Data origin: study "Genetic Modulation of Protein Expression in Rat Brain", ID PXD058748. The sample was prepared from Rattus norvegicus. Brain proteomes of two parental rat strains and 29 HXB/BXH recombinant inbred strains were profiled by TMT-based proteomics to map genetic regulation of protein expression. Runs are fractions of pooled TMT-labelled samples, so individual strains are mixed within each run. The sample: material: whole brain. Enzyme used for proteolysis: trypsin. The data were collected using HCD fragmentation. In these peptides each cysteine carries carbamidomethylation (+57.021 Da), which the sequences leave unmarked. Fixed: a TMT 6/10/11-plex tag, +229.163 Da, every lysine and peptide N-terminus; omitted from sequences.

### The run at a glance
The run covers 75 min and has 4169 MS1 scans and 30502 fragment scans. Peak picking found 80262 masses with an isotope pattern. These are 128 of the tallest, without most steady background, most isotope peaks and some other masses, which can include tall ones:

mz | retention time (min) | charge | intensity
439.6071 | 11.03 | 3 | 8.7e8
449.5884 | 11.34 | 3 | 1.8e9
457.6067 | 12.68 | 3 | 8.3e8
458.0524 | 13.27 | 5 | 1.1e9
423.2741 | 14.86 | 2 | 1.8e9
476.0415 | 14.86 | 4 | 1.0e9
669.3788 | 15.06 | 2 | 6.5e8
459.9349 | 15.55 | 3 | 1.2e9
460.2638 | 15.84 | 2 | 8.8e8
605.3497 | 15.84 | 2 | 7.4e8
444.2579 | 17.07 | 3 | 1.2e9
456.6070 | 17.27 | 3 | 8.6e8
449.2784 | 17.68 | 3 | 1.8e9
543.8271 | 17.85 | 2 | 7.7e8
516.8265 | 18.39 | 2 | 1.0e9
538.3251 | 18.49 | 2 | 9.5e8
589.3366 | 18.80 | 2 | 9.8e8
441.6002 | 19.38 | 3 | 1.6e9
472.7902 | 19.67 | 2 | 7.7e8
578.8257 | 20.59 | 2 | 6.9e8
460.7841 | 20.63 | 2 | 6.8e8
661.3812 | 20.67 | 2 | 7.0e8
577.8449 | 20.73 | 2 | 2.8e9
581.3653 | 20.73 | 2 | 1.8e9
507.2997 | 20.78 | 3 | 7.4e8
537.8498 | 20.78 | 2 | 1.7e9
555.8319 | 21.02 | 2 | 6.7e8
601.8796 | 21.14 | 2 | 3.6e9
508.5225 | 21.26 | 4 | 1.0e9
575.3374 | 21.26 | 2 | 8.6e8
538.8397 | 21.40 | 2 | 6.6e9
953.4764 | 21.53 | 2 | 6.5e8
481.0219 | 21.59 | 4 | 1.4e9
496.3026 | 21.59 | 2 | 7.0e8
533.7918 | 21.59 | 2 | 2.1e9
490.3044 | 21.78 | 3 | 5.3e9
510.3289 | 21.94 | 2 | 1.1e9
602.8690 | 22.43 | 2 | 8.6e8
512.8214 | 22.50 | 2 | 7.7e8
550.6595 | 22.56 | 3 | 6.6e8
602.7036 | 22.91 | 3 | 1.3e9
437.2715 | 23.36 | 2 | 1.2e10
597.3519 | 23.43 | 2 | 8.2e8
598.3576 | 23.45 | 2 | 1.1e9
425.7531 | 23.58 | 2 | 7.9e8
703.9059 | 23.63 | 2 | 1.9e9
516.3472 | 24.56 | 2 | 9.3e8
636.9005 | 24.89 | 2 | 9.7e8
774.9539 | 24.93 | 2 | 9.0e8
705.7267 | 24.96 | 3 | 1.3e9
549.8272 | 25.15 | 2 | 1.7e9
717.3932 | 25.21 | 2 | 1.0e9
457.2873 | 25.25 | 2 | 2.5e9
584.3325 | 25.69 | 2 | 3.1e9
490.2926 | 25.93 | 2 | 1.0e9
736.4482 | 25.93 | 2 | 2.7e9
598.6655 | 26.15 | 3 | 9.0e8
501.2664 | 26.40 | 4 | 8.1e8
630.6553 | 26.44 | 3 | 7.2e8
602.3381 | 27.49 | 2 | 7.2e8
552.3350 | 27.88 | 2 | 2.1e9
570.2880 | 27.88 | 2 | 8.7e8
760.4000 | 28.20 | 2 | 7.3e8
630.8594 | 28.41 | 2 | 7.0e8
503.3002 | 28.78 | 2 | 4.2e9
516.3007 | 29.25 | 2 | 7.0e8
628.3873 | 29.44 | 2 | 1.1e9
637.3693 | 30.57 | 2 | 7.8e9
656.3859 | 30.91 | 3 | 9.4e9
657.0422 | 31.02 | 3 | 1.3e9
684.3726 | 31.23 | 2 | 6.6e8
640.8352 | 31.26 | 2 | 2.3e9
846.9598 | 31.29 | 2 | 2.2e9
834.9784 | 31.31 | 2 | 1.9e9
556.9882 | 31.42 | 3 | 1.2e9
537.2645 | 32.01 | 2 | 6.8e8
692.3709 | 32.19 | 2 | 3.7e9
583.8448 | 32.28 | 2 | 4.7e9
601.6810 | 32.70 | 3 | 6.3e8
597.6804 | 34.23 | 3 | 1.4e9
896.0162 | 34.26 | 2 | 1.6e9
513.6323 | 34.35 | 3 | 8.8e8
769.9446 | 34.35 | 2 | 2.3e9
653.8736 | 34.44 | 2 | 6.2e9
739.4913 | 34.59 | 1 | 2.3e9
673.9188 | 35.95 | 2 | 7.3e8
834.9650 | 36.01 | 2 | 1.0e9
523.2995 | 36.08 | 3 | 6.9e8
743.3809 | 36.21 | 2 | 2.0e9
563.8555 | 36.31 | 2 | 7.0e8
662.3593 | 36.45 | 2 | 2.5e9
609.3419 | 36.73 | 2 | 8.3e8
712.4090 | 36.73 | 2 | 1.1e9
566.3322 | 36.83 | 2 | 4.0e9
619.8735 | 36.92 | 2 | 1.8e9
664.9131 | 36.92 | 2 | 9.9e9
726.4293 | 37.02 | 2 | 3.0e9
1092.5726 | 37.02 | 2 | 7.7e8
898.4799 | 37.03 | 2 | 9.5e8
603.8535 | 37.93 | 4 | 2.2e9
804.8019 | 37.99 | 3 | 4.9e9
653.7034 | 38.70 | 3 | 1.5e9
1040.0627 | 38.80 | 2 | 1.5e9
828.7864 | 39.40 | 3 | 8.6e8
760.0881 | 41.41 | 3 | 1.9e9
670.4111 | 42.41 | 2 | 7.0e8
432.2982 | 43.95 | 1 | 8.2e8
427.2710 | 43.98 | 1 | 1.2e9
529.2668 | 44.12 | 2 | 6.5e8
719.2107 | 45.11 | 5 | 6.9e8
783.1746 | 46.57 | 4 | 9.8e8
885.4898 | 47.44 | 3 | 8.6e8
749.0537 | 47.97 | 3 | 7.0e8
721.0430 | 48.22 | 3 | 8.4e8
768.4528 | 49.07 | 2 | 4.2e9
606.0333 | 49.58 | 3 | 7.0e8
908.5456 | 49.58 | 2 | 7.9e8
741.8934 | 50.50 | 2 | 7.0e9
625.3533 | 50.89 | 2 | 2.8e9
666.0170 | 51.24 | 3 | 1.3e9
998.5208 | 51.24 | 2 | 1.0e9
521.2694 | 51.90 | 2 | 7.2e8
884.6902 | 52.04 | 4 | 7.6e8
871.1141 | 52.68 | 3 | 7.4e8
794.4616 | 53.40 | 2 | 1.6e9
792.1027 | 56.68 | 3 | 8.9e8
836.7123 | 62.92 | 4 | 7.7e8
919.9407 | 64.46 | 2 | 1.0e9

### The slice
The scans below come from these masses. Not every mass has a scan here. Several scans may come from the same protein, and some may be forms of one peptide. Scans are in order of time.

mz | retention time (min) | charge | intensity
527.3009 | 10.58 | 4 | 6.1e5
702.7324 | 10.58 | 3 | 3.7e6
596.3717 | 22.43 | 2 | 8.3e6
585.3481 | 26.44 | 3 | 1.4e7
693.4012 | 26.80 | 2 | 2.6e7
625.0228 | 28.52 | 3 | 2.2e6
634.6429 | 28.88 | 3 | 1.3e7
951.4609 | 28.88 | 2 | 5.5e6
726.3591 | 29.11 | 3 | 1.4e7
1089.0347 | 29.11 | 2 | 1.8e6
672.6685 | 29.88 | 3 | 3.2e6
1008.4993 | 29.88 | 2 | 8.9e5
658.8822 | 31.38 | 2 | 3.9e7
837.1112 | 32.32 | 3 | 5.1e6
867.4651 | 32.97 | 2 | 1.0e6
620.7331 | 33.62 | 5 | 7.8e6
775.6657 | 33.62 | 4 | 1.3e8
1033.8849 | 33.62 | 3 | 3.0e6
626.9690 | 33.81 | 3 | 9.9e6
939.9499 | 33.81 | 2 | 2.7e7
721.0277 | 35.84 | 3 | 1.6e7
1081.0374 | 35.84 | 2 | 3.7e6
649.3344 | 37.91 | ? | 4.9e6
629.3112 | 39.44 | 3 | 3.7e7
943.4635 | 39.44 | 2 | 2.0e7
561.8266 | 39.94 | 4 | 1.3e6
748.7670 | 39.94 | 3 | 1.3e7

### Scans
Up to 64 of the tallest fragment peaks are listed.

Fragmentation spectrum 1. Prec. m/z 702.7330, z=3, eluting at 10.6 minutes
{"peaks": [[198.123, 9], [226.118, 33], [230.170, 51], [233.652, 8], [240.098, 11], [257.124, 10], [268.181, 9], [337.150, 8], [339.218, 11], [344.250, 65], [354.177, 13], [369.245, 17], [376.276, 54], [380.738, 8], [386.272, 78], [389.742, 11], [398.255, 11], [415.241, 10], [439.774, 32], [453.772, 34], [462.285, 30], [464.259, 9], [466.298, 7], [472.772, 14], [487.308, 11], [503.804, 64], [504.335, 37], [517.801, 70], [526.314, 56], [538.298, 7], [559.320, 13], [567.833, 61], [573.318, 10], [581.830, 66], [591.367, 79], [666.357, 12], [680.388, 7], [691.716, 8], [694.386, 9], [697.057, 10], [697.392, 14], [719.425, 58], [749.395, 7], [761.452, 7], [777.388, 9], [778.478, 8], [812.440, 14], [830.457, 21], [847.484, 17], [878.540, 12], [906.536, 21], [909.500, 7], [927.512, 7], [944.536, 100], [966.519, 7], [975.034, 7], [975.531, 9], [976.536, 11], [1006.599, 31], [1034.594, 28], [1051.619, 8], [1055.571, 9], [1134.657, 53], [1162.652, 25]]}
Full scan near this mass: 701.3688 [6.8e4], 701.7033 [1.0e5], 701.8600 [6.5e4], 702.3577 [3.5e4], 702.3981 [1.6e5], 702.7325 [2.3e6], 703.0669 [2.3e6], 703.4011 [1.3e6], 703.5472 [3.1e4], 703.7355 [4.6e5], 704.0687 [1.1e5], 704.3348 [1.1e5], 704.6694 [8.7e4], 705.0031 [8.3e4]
Peptide call: RPPPTQQQPQQSQK, confident, 99%
From: CXXC-type zinc finger protein 1 (Cxxc1, F7EKZ5)
Ion assignments: 198.123 (int QP-28) | 226.118 (int QP) | 230.170 (intact tag) | 233.652 (b2-17(2+)) | 257.124 (int QQ) | 339.218 (b4(2+)) | 354.177 (int QQP) | 376.276 (y1) | 380.738 (b5-18(2+)) | 386.272 (b1) | 389.742 (b5(2+)) | 415.241 (y5-18(2+)) | 453.772 (b6(2+)) | 464.259 (y6-17(2+)) | 466.298 (b2-17) | 472.772 (y6(2+)) | 487.308 (y2-17) | 504.335 (y2) | 517.801 (b7(2+)) | 573.318 (b8-17(2+)) | 581.830 (b8(2+)) | 591.367 (y3) | 694.386 (b10(2+)) | 697.057 (prec-17(3+)) | 697.392 (prec-17(3+) isotope) | 719.425 (y4) | 761.452 (b5-17) | 778.478 (b5) | 812.440 (y12(2+)) | 830.457 (y5-17) | 847.484 (y5) | 878.540 (a6) | 906.536 (b6) | 927.512 (y6-17) | 944.536 (y6) | 1006.599 (a7) | 1034.594 (b7) | 1055.571 (y7-17) | 1134.657 (a8) | 1162.652 (b8)

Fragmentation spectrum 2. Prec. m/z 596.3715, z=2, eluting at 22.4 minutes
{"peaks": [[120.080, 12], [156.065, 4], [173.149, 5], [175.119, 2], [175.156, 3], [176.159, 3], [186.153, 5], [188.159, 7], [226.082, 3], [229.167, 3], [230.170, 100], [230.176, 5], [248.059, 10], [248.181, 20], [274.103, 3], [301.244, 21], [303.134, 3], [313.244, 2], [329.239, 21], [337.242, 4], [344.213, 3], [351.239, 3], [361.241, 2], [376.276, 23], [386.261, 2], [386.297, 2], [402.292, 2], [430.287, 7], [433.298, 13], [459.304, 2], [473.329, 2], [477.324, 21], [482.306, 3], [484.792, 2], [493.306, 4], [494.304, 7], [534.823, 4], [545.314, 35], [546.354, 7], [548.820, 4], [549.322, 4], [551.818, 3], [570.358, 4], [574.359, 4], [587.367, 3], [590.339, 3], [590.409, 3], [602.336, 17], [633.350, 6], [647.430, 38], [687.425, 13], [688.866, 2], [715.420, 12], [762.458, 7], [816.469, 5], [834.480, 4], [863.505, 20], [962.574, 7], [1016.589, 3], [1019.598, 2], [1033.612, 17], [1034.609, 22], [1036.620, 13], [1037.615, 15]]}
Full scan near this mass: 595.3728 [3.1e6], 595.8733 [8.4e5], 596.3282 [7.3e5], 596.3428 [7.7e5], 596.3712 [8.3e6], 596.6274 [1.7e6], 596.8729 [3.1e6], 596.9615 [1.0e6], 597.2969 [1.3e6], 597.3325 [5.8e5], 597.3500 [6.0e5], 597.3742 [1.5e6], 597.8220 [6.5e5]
Peptide call: VTDGITK, confident, 99%
From: Microtubule-associated protein 2 (Map2, P15146)
Ion assignments: 230.170 (intact tag) | 274.103 (int TDG) | 301.244 (a1) | 329.239 (b1) | 376.276 (y1) | 402.292 (a2) | 430.287 (b2) | 477.324 (y2) | 545.314 (b3) | 587.367 (prec-18(2+)) | 590.409 (y3) | 602.336 (b4) | 647.430 (y4) | 687.425 (a5) | 715.420 (b5) | 762.458 (y5) | 816.469 (b6) | 863.505 (y6)

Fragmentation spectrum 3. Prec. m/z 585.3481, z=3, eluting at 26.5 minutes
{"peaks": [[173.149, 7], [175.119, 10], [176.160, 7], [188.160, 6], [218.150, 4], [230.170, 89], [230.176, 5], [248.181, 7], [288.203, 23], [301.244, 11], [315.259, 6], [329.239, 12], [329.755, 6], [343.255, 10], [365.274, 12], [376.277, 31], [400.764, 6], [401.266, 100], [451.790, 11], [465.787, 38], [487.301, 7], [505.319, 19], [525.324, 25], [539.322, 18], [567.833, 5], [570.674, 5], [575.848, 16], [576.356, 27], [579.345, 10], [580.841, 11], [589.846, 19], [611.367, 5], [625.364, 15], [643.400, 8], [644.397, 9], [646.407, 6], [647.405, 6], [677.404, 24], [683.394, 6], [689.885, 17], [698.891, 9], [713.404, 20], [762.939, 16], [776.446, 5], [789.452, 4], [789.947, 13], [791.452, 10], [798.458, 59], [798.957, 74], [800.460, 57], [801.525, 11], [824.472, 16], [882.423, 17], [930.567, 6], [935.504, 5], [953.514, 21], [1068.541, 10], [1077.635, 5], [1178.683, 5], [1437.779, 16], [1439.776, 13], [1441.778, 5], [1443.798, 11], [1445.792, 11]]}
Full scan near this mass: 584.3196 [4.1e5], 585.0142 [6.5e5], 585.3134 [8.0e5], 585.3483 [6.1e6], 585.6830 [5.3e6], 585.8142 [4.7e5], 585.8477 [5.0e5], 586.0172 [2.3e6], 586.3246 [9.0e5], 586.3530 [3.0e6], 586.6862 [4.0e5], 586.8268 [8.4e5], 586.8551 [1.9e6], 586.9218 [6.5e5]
Peptide call: VKDEFTAEK, confident, 99%
From: Microtubule-associated protein 2 (Map2, P15146)
Ion assignments: 230.170 (intact tag) | 301.244 (a1) | 329.239 (b1) | 376.277 (y1) | 401.266 (b3(2+)) | 465.787 (b4(2+)) | 505.319 (y2) | 539.322 (b5(2+)) | 576.356 (y3) | 579.345 (prec-18(3+)) | 580.841 (b6-18(2+)) | 589.846 (b6(2+)) | 625.364 (b7(2+)) | 677.404 (y4) | 689.885 (b8(2+)) | 713.404 (y8(2+)) | 801.525 (b3) | 824.472 (y5) | 930.567 (b4) | 935.504 (y6-18) | 953.514 (y6) | 1068.541 (y7) | 1077.635 (b5) | 1178.683 (b6)

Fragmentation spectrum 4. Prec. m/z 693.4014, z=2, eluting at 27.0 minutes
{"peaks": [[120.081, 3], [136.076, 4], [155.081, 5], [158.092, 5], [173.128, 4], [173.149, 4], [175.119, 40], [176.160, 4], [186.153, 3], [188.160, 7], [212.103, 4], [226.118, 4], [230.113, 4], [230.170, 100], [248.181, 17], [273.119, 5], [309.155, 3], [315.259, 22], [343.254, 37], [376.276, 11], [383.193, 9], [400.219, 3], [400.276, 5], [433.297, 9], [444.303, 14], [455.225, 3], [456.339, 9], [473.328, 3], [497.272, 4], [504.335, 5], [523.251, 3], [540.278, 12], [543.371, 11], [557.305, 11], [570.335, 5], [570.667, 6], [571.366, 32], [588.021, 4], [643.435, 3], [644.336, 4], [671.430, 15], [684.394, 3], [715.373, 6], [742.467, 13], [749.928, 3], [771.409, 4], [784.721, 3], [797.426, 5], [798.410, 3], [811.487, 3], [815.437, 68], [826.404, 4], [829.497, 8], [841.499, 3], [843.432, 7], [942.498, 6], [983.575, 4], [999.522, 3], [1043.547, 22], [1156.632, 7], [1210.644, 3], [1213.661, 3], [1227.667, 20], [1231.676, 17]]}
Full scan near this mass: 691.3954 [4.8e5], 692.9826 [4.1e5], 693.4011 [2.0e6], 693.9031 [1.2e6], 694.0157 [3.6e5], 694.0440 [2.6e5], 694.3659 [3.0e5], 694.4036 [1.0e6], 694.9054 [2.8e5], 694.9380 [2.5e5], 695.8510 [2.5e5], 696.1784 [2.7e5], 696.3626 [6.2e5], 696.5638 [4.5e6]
Peptide call: ITVQASPGLDR, confident, 99%
From: Mitogen-activated protein kinase kinase kinase 11 (Map3k11, Q66HA1)
Ion assignments: 158.092 (y1-17) | 175.119 (y1) | 230.170 (intact tag) | 273.119 (y2-17) | 315.259 (a1) | 343.254 (b1) | 383.193 (int PGLD) | 400.219 (int TVQA) | 444.303 (b2) | 540.278 (y5-17) | 543.371 (b3) | 557.305 (y5) | 643.435 (a4) | 644.336 (y6) | 671.430 (b4) | 684.394 (prec-18(2+)) | 715.373 (y7) | 742.467 (b5) | 811.487 (b6-18) | 826.404 (y8-17) | 829.497 (b6) | 843.432 (y8) | 942.498 (y9) | 983.575 (b8) | 1043.547 (y10)

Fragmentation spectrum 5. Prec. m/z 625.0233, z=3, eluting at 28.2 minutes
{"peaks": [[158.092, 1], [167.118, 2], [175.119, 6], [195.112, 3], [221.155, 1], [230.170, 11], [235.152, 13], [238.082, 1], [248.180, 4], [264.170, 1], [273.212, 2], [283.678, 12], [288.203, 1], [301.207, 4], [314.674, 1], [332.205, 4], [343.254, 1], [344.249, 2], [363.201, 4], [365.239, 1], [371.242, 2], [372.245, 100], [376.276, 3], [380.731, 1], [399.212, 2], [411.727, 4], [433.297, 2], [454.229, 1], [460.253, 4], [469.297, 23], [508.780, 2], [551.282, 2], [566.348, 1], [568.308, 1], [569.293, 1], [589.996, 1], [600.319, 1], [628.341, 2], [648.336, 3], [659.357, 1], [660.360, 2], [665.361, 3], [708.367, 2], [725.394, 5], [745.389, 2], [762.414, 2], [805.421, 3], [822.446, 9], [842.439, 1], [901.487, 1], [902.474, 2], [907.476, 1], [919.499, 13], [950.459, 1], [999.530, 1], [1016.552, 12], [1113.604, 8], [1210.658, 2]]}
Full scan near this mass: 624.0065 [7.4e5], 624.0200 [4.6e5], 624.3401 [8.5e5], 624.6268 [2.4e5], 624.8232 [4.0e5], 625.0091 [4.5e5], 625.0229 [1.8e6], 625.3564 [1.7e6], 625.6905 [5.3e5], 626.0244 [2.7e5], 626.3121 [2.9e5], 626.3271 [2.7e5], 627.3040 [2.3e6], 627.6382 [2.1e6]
Peptide call: AAPPPPPPPPPPLGADR, confident, 99%
From: Serine/threonine-protein phosphatase 2B catalytic subunit beta isoform (Ppp3cb, P20651)
Ion assignments: 158.092 (y1-17) | 167.118 (int PP-28) | 175.119 (y1) | 195.112 (int PP) | 230.170 (intact tag) | 273.212 (a1) | 301.207 (b1) | 314.674 (y6(2+)) | 344.249 (a2) | 363.201 (y7(2+)) | 372.245 (b2) | 411.727 (y8(2+)) | 454.229 (int PLGAD) | 460.253 (y9(2+)) | 469.297 (b3) | 508.780 (y10(2+)) | 551.282 (int PPLGAD) | 566.348 (b4) | 628.341 (y6) | 708.367 (y7-17) | 725.394 (y7) | 805.421 (y8-17) | 822.446 (y8) | 901.487 (y9-18) | 902.474 (y9-17) | 919.499 (y9) | 999.530 (y10-17) | 1016.552 (y10) | 1113.604 (y11) | 1210.658 (y12)

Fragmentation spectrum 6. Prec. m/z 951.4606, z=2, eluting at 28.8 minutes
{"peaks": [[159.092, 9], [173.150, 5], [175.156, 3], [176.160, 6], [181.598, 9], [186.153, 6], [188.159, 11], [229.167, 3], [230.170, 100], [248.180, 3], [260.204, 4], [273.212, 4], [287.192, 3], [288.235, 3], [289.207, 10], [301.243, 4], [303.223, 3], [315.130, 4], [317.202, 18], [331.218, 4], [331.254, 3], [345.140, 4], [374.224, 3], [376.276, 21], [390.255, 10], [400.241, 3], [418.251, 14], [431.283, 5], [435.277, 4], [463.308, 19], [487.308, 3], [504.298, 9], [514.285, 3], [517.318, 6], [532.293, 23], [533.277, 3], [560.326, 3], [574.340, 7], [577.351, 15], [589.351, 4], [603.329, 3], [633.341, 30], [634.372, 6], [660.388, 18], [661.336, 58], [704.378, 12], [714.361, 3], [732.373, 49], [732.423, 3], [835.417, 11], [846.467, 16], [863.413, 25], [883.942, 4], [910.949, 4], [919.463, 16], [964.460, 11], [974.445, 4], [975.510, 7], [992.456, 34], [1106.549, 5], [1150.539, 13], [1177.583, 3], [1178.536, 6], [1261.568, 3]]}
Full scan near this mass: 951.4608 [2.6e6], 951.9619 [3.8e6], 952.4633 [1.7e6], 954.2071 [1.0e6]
Peptide call: STNEAMEWM[+15.9949]NSK, confident, 99%
From: Heat shock 70 kDa protein 4 (Hspa4, O88600)
Ion assignments: 159.092 (immonium W) | 230.170 (intact tag) | 289.207 (a1) | 315.130 (int NEA) | 317.202 (b1) | 345.140 (int TNE) | 376.276 (y1) | 390.255 (a2) | 400.241 (b2-18) | 418.251 (b2) | 463.308 (y2) | 504.298 (a3) | 514.285 (b3-18) | 532.293 (b3) | 560.326 (y3-17) | 577.351 (y3) | 633.341 (a4) | 660.388 (y4-64) | 661.336 (b4) | 704.378 (a5) | 714.361 (b5-18) | 732.373 (b5) | 835.417 (a6) | 846.467 (y5-64) | 863.413 (b6) | 919.463 (prec-64(2+)) | 964.460 (a7) | 974.445 (b7-18) | 975.510 (y6-64) | 992.456 (b7) | 1106.549 (y7-64) | 1150.539 (a8) | 1177.583 (y8-64) | 1178.536 (b8) | 1261.568 (b9-64)

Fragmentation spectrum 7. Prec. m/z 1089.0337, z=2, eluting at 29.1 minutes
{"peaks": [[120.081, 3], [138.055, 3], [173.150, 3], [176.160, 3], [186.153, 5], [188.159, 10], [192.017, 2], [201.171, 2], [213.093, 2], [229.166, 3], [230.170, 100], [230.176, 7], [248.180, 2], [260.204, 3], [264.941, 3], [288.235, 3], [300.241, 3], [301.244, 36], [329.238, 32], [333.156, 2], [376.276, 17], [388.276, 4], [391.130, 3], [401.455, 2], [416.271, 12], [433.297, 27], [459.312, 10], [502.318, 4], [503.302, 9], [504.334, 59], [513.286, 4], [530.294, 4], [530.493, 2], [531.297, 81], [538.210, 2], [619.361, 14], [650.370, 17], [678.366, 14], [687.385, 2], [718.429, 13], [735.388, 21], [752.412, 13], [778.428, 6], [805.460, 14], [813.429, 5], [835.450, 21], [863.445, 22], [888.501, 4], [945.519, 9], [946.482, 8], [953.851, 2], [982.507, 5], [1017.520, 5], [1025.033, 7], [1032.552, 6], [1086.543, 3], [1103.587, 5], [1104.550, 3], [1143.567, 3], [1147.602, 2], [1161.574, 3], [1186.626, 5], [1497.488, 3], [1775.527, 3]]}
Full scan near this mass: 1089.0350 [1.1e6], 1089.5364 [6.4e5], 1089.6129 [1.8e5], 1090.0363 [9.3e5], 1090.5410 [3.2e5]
Peptide call: VSDFGQM[+15.9949]ASGM[+15.9949]SVDAGK, confident, 99%
From: Microtubule-associated protein 2 (Map2, P15146)
Ion assignments: 120.081 (immonium F) | 230.170 (intact tag) | 301.244 (a1) | 329.238 (b1) | 333.156 (int FGQ) | 376.276 (y1) | 388.276 (a2) | 416.271 (b2) | 433.297 (y2) | 503.302 (a3) | 504.334 (y3) | 513.286 (b3-18) | 531.297 (b3) | 619.361 (y4) | 650.370 (a4) | 678.366 (b4) | 718.429 (y5) | 735.388 (b5) | 805.460 (y6) | 835.450 (a6) | 863.445 (b6) | 888.501 (y7-64) | 945.519 (y8-64) | 946.482 (b7-64) | 1017.520 (b8-64) | 1032.552 (y9-64) | 1103.587 (y10-64) | 1104.550 (b9-64) | 1161.574 (b10-64)

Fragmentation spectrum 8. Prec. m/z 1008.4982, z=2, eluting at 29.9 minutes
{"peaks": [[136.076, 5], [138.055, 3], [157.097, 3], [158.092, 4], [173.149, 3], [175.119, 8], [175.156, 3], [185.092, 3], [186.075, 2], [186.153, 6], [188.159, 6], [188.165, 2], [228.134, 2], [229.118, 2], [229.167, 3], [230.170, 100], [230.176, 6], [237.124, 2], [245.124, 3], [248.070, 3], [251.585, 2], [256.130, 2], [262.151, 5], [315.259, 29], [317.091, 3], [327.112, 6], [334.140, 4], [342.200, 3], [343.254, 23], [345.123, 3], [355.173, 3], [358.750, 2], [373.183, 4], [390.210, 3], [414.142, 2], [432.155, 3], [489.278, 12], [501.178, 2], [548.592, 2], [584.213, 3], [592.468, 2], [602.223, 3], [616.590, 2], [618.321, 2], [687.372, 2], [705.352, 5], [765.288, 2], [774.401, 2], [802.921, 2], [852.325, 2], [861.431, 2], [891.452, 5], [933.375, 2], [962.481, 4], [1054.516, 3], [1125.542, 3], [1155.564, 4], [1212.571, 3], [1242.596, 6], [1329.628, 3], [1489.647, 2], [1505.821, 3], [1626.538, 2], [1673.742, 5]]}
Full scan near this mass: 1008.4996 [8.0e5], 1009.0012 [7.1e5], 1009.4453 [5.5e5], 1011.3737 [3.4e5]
Peptide call: LPSCSSTYSVSEVQSR, confident, 99%
From: Isoform 4 of Gephyrin (Gphn, Q03555-5)
Ion assignments: 136.076 (immonium Y) | 157.097 (int PS-28) | 158.092 (y1-17) | 175.119 (y1) | 185.092 (int PS) | 228.134 (int VQ) | 229.118 (int EV) | 230.170 (intact tag) | 245.124 (y2-17) | 248.070 (int SC) | 262.151 (y2) | 315.259 (a1) | 327.112 (int PSC-18) | 343.254 (b1) | 345.123 (int PSC) | 373.183 (y3-17) | 390.210 (y3) | 432.155 (int PSCS) | 489.278 (y4) | 618.321 (y5) | 687.372 (b4) | 705.352 (y6) | 774.401 (b5) | 861.431 (b6) | 891.452 (y8) | 962.481 (b7) | 1054.516 (y9) | 1125.542 (b8) | 1155.564 (y10) | 1212.571 (b9) | 1242.596 (y11) | 1329.628 (y12) | 1489.647 (y13) | 1673.742 (y15)

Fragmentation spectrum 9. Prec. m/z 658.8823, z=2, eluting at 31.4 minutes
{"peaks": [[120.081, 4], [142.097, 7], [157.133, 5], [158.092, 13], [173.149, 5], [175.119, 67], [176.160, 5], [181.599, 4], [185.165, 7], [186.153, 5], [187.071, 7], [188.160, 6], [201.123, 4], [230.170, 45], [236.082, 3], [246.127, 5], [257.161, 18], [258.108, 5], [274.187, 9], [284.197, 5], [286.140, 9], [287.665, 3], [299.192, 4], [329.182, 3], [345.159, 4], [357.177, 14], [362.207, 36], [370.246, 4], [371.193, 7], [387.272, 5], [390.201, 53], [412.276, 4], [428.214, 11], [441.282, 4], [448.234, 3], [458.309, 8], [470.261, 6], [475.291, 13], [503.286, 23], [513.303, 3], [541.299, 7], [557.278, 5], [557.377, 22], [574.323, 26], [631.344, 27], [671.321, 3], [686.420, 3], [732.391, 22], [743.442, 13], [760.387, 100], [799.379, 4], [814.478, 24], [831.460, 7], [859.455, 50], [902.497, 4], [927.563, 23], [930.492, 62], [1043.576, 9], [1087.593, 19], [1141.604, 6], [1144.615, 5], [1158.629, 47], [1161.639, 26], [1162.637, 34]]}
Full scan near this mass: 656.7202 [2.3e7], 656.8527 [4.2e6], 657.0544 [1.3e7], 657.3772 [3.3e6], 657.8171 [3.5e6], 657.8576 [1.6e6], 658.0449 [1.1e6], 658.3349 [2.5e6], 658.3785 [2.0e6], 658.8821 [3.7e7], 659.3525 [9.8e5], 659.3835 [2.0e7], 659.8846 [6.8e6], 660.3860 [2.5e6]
Peptide call: CIAGEVAIVR, confident, 99%
From: Dmx-like 2 (Dmxl2, F1M3W5)
Ion assignments: 158.092 (y1-17) | 175.119 (y1) | 187.071 (int GE) | 230.170 (intact tag) | 257.161 (y2-17) | 258.108 (int AGE) | 274.187 (y2) | 284.197 (int VAI) | 286.140 (int GEV) | 357.177 (int AGEV) | 362.207 (a1) | 370.246 (y3-17) | 371.193 (int IAGE) | 387.272 (y3) | 390.201 (b1) | 441.282 (y4-17) | 458.309 (y4) | 475.291 (a2) | 503.286 (b2) | 557.377 (y5) | 574.323 (b3) | 631.344 (b4) | 686.420 (y6) | 732.391 (a5) | 743.442 (y7) | 760.387 (b5) | 814.478 (y8) | 831.460 (a6) | 859.455 (b6) | 902.497 (a7) | 927.563 (y9) | 930.492 (b7) | 1043.576 (b8)

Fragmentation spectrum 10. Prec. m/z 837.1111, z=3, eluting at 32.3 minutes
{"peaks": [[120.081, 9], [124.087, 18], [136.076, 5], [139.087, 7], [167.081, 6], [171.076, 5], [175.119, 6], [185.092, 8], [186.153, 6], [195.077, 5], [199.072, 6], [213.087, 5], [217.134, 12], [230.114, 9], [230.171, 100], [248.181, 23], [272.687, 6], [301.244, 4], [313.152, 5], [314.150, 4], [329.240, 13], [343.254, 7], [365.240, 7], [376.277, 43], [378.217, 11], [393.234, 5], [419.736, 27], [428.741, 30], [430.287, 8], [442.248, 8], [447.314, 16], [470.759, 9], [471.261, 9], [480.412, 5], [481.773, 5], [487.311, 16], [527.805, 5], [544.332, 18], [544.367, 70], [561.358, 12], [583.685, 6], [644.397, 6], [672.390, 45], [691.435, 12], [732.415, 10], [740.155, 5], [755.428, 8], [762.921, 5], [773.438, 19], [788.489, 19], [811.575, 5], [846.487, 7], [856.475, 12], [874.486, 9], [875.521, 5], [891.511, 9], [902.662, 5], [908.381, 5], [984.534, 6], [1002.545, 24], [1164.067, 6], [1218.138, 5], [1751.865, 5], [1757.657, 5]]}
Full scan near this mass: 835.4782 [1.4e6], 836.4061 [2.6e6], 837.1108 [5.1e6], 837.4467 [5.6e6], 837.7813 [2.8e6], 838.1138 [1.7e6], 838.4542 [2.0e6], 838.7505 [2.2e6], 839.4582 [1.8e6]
Peptide call: VTGGQTTQVETSSESPFPAK, confident, 99%
From: Microtubule-associated protein 2 (Map2, P15146)
Ion assignments: 120.081 (immonium F) | 167.081 (int SP-18) | 185.092 (int SP) | 230.114 (int QT) | 230.171 (intact tag) | 272.687 (y3(2+)) | 301.244 (a1) | 329.240 (b1) | 376.277 (y1) | 430.287 (b2) | 447.314 (y2) | 487.311 (b3) | 544.332 (b4) | 544.367 (y3) | 644.397 (a5) | 672.390 (b5) | 691.435 (y4) | 755.428 (b6-18) | 773.438 (b6) | 788.489 (y5) | 846.487 (a7) | 856.475 (b7-18) | 874.486 (b7) | 875.521 (y6) | 984.534 (b8-18) | 1002.545 (b8)

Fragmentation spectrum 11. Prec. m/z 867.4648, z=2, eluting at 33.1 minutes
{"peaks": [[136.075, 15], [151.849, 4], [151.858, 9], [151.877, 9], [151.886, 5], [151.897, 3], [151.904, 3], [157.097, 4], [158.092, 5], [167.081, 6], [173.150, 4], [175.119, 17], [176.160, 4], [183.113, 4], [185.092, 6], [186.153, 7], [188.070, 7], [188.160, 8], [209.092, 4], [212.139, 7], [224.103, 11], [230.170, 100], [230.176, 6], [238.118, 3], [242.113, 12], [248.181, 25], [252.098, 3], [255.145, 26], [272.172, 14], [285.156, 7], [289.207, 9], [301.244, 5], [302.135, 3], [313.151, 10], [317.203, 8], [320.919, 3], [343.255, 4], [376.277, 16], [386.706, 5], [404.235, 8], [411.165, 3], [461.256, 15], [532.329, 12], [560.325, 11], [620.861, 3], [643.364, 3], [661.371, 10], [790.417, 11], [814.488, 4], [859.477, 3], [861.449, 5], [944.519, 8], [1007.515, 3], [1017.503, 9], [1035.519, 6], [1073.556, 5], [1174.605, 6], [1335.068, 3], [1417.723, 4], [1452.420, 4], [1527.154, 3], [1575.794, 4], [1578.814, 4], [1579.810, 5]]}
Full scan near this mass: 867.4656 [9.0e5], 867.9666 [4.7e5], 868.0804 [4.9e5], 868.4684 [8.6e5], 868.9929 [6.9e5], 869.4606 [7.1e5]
Peptide call: SSGVTEASSLLGGSPR, confident, 99%
From: protein-tyrosine-phosphatase (Ptpru, F1MAG7)
Ion assignments: 158.092 (y1-17) | 175.119 (y1) | 224.103 (int GSP-18) | 230.170 (intact tag) | 242.113 (int GSP) | 255.145 (y2-17) | 272.172 (y2) | 289.207 (a1) | 302.135 (int TEA) | 317.203 (b1) | 404.235 (b2) | 461.256 (b3) | 532.329 (a4) | 560.325 (b4) | 643.364 (b5-18) | 661.371 (b5) | 790.417 (b6) | 861.449 (b7) | 944.519 (y10) | 1007.515 (a9) | 1017.503 (b9-18) | 1035.519 (b9) | 1073.556 (y11) | 1174.605 (y12) | 1417.723 (y15)

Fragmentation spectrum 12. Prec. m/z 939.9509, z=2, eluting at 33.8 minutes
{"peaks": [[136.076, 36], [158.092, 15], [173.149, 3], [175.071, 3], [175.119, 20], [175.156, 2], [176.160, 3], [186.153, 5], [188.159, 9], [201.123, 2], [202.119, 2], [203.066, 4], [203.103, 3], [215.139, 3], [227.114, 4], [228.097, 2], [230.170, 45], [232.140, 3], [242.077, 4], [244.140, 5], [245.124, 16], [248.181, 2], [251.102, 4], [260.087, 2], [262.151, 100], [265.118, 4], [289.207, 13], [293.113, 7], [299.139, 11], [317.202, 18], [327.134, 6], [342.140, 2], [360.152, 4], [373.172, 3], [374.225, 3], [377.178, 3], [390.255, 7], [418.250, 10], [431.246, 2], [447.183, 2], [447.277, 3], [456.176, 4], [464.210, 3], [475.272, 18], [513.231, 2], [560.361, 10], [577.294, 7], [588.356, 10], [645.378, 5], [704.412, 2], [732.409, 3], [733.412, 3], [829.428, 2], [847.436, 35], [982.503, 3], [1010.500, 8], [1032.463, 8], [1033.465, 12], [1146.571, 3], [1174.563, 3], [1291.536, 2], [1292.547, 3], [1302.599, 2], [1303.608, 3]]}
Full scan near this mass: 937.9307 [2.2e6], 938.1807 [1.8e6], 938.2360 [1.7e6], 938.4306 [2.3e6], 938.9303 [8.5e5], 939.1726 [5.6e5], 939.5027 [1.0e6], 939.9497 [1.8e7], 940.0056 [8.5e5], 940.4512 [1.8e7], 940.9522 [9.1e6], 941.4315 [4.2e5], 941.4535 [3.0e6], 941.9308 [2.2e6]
Peptide call: STGLGSDYYELSDSR, confident, 99%
From: Microtubule-associated protein 2 (Map2, P15146)
Ion assignments: 136.076 (immonium Y) | 158.092 (y1-17) | 175.071 (int SD-28) | 175.119 (y1) | 201.123 (int LS) | 203.066 (int SD) | 230.170 (intact tag) | 242.077 (int GSD-18) | 244.140 (y2-18) | 245.124 (y2-17) | 260.087 (int GSD) | 262.151 (y2) | 265.118 (int YE-28) | 289.207 (a1) | 293.113 (int YE) | 299.139 (int YY-28) | 317.202 (b1) | 327.134 (int YY) | 360.152 (y3-17) | 373.172 (int LGSD) | 377.178 (y3) | 390.255 (a2) | 418.250 (b2) | 447.183 (y4-17) | 447.277 (a3) | 456.176 (int YYE) | 464.210 (y4) | 475.272 (b3) | 560.361 (a4) | 577.294 (y5) | 588.356 (b4) | 645.378 (b5) | 704.412 (a6) | 732.409 (b6) | 829.428 (b7-18) | 847.436 (b7) | 982.503 (a8) | 1010.500 (b8) | 1032.463 (y8) | 1291.536 (y11) | 1292.547 (y11 isotope) | 1302.599 (b10) | 1303.608 (b10 isotope)

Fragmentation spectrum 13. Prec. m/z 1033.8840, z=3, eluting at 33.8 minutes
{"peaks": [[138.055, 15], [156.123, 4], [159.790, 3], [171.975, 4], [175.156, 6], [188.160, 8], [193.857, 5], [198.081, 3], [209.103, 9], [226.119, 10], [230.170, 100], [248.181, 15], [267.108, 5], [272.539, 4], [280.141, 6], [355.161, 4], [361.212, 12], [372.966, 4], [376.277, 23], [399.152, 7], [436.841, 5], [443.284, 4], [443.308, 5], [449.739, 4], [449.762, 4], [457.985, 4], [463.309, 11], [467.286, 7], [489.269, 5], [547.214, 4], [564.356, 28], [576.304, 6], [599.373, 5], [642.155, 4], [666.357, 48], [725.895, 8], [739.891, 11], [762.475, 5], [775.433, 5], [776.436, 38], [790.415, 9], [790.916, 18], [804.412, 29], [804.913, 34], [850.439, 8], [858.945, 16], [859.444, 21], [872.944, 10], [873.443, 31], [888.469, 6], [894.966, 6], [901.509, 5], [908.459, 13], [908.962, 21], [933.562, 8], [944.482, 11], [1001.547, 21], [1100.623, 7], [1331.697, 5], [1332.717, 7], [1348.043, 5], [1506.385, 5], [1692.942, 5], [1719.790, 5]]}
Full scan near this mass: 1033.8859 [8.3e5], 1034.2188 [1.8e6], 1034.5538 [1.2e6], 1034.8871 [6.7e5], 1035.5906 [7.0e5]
Peptide call: MQSKPGEDFEHAALVPQPDTSK, confident, 99%
From: Microtubule-associated protein 2 (Map2, P15146)
Ion assignments: 230.170 (intact tag) | 280.141 (int HAA) | 361.212 (b1) | 376.277 (y1) | 399.152 (int PGED) | 463.309 (y2) | 467.286 (b4(2+)) | 489.269 (b2) | 564.356 (y3) | 576.304 (b3) | 599.373 (int SKPG) | 666.357 (b8(2+)) | 739.891 (b9(2+)) | 776.436 (y5) | 804.412 (b10(2+)) | 804.913 (b10(2+) isotope) | 872.944 (b11(2+)) | 908.459 (b12(2+)) | 908.962 (b12(2+) isotope) | 933.562 (b4) | 1001.547 (y7) | 1100.623 (y8) | 1331.697 (b8)

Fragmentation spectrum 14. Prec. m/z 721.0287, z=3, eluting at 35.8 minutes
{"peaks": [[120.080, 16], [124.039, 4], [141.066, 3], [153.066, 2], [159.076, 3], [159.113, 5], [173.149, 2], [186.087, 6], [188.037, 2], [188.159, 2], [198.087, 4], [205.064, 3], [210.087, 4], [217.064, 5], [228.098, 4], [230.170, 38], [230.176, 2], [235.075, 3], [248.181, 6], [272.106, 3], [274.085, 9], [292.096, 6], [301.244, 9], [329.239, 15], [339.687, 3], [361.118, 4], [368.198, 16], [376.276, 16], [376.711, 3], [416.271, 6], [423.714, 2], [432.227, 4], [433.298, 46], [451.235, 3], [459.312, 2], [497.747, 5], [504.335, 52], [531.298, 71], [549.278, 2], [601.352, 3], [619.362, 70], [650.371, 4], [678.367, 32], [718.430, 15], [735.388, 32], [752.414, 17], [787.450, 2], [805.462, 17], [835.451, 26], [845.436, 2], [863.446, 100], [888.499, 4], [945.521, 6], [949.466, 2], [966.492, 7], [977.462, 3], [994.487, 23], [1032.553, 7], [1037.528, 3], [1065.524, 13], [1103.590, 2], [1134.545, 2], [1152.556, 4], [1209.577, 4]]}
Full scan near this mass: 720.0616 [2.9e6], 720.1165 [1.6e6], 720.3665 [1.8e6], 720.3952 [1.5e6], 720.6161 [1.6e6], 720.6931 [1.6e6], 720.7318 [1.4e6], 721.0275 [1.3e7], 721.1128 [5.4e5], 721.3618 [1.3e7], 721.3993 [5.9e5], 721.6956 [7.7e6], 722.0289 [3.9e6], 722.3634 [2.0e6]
Relative to scan 7, this peptide measures about 15.99 Da lighter. Recurring here: that scan's b5, b6, y1, y2, y3, y4, y5 and y6.
Peptide call: VSDFGQMASGM[+15.9949]SVDAGK, confident, 99%
From: Microtubule-associated protein 2 (Map2, P15146)
Ion assignments: 120.080 (immonium F) | 141.066 (int AS-18) | 159.076 (int AS) | 186.087 (int GQ) | 205.064 (int GM[+15.9949]) | 217.064 (int M[+15.9949]S-18) | 230.170 (intact tag) | 235.075 (int M[+15.9949]S) | 274.085 (int SGM[+15.9949]-18) | 292.096 (int SGM[+15.9949]) | 301.244 (a1) | 329.239 (b1) | 376.276 (y1) | 416.271 (b2) | 433.298 (y2) | 504.335 (y3) | 531.298 (b3) | 601.352 (y4-18) | 619.362 (y4) | 650.371 (a4) | 678.367 (b4) | 718.430 (y5) | 735.388 (b5) | 787.450 (y6-18) | 805.462 (y6) | 835.451 (a6) | 845.436 (b6-18) | 863.446 (b6) | 888.499 (y7-64) | 945.521 (y8-64) | 966.492 (a7) | 977.462 (b7-17) | 994.487 (b7) | 1032.553 (y9-64) | 1037.528 (a8) | 1065.524 (b8) | 1103.590 (y10-64) | 1134.545 (b9-18) | 1152.556 (b9) | 1209.577 (b10)

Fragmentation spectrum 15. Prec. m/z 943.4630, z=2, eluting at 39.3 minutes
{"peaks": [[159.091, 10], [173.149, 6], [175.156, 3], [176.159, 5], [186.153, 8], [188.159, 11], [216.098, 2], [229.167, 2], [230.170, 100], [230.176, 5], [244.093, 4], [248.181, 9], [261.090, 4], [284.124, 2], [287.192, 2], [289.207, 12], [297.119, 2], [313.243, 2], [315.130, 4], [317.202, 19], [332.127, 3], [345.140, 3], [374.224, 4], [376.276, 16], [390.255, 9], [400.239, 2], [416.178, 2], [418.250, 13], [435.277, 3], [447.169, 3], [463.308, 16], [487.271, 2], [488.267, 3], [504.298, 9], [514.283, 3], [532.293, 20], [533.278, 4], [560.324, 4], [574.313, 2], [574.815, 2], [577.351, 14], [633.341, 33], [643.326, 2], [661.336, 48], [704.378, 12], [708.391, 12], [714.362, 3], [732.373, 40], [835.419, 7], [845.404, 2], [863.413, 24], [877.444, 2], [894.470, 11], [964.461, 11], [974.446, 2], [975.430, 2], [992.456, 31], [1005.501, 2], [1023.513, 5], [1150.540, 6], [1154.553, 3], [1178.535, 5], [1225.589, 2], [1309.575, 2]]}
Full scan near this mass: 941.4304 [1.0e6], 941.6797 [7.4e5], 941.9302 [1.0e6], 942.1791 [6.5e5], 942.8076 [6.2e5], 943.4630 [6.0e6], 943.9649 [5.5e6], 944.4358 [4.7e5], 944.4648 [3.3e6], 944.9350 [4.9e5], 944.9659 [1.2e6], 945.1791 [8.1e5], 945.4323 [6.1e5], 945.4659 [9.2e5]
Against scan 6, the neutral mass is about 16.00 Da lighter. The peaks in common include scan 6's b4, b5, b6, b7, b8, y1, y2 and y3.
Peptide call: STNEAMEWMNSK, confident, 99%
From: Heat shock 70 kDa protein 4 (Hspa4, O88600)
Ion assignments: 159.091 (immonium W) | 216.098 (int TN) | 230.170 (intact tag) | 244.093 (int NE) | 261.090 (int ME) | 289.207 (a1) | 297.119 (int NEA-18) | 315.130 (int NEA) | 317.202 (b1) | 332.127 (int EAM) | 345.140 (int TNE) | 376.276 (y1) | 390.255 (a2) | 400.239 (b2-18) | 416.178 (int TNEA) | 418.250 (b2) | 447.169 (int MEW) | 463.308 (y2) | 504.298 (a3) | 514.283 (b3-18) | 532.293 (b3) | 560.324 (y3-17) | 577.351 (y3) | 633.341 (a4) | 643.326 (b4-18) | 661.336 (b4) | 704.378 (a5) | 708.391 (y4) | 714.362 (b5-18) | 732.373 (b5) | 835.419 (a6) | 845.404 (b6-18) | 863.413 (b6) | 877.444 (y5-17) | 894.470 (y5) | 964.461 (a7) | 974.446 (b7-18) | 975.430 (b7-17) | 992.456 (b7) | 1005.501 (y6-18) | 1023.513 (y6) | 1150.540 (a8) | 1154.553 (y7) | 1178.535 (b8) | 1225.589 (y8) | 1309.575 (b9)

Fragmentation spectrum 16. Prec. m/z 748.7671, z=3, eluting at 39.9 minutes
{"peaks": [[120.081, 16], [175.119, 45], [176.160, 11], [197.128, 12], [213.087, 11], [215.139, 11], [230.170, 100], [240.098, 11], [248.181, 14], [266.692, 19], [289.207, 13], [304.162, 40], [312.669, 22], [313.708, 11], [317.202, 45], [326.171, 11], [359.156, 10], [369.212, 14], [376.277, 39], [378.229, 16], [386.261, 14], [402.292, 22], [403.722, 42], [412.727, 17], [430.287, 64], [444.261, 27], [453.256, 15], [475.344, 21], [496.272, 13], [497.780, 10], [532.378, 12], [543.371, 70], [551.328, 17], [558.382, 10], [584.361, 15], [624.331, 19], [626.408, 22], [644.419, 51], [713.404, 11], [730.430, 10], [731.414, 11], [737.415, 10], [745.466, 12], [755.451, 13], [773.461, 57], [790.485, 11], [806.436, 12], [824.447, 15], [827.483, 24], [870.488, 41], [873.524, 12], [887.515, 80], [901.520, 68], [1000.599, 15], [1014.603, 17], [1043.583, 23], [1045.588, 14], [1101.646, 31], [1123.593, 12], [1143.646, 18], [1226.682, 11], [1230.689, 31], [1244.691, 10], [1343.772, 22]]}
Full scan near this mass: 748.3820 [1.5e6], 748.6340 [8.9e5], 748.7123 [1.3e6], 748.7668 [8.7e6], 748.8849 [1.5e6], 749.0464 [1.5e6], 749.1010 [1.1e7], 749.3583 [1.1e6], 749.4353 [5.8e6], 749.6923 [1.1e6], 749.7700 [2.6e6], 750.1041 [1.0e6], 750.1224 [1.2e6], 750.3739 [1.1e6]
Peptide call: SILTEQLETIPKEER, confident, 99%
From: Microtubule-associated protein 2 (Map2, P15146)
Ion assignments: 175.119 (y1) | 197.128 (int LT-18) | 215.139 (int LT) | 230.170 (intact tag) | 289.207 (a1) | 304.162 (y2) | 317.202 (b1) | 359.156 (int TEQ) | 402.292 (a2) | 430.287 (b2) | 444.261 (y5(2+)) | 543.371 (b3) | 551.328 (y7(2+)) | 584.361 (int PKE) | 626.408 (b4-18) | 644.419 (b4) | 713.404 (int PKEE) | 745.466 (a5) | 755.451 (b5-18) | 773.461 (b5) | 870.488 (y5-17) | 873.524 (a6) | 887.515 (y5) | 901.520 (b6) | 1000.599 (y6) | 1014.603 (b7) | 1101.646 (y7) | 1143.646 (b8) | 1226.682 (b9-18) | 1230.689 (y8) | 1244.691 (b9) | 1343.772 (y9)

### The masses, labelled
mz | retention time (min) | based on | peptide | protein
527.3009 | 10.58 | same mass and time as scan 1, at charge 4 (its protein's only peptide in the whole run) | RPPPTQQQPQQSQK | Cxxc1 (rests on one peptide)
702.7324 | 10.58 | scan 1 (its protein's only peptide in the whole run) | RPPPTQQQPQQSQK | Cxxc1 (rests on one peptide)
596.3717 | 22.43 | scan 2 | VTDGITK | Map2
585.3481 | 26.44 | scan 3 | VKDEFTAEK | Map2
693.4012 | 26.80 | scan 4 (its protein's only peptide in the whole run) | ITVQASPGLDR | Map3k11 (rests on one peptide)
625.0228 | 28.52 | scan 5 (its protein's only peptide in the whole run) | AAPPPPPPPPPPLGADR | Ppp3cb (rests on one peptide)
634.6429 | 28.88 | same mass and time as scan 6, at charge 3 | STNEAMEWM[+15.9949]NSK | Hspa4
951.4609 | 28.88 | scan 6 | STNEAMEWM[+15.9949]NSK | Hspa4
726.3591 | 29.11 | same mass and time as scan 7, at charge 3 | VSDFGQM[+15.9949]ASGM[+15.9949]SVDAGK | Map2
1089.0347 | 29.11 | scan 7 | VSDFGQM[+15.9949]ASGM[+15.9949]SVDAGK | Map2
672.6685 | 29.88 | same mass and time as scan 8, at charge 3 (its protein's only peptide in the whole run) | LPSCSSTYSVSEVQSR | Gphn (rests on one peptide)
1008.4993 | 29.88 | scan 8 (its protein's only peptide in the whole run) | LPSCSSTYSVSEVQSR | Gphn (rests on one peptide)
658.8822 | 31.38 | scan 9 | CIAGEVAIVR | Dmxl2
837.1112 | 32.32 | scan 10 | VTGGQTTQVETSSESPFPAK | Map2
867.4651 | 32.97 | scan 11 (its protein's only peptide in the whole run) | SSGVTEASSLLGGSPR | Ptpru (rests on one peptide)
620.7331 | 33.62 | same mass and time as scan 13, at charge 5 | MQSKPGEDFEHAALVPQPDTSK | Map2
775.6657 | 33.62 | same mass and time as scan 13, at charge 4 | MQSKPGEDFEHAALVPQPDTSK | Map2
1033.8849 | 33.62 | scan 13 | MQSKPGEDFEHAALVPQPDTSK | Map2
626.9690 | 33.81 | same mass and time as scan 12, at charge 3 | STGLGSDYYELSDSR | Map2
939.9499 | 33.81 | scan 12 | STGLGSDYYELSDSR | Map2
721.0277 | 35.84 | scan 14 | VSDFGQMASGM[+15.9949]SVDAGK | Map2
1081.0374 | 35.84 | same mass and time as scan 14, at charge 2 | VSDFGQMASGM[+15.9949]SVDAGK | Map2
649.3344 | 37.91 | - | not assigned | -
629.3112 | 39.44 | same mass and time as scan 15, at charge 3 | STNEAMEWMNSK | Hspa4
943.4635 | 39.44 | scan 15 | STNEAMEWMNSK | Hspa4
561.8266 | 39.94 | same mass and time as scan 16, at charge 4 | SILTEQLETIPKEER | Map2
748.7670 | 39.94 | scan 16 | SILTEQLETIPKEER | Map2

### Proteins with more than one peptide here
- Scans 2, 3, 7, 10, 12, 13, 14 and 16: 7 peptides of Microtubule-associated protein 2 (Map2, P15146). These scans cover residues 184-205, 585-599, 778-797, 928-936, 1057-1073, 1404-1418 and 1534-1540 of its 1861 residues.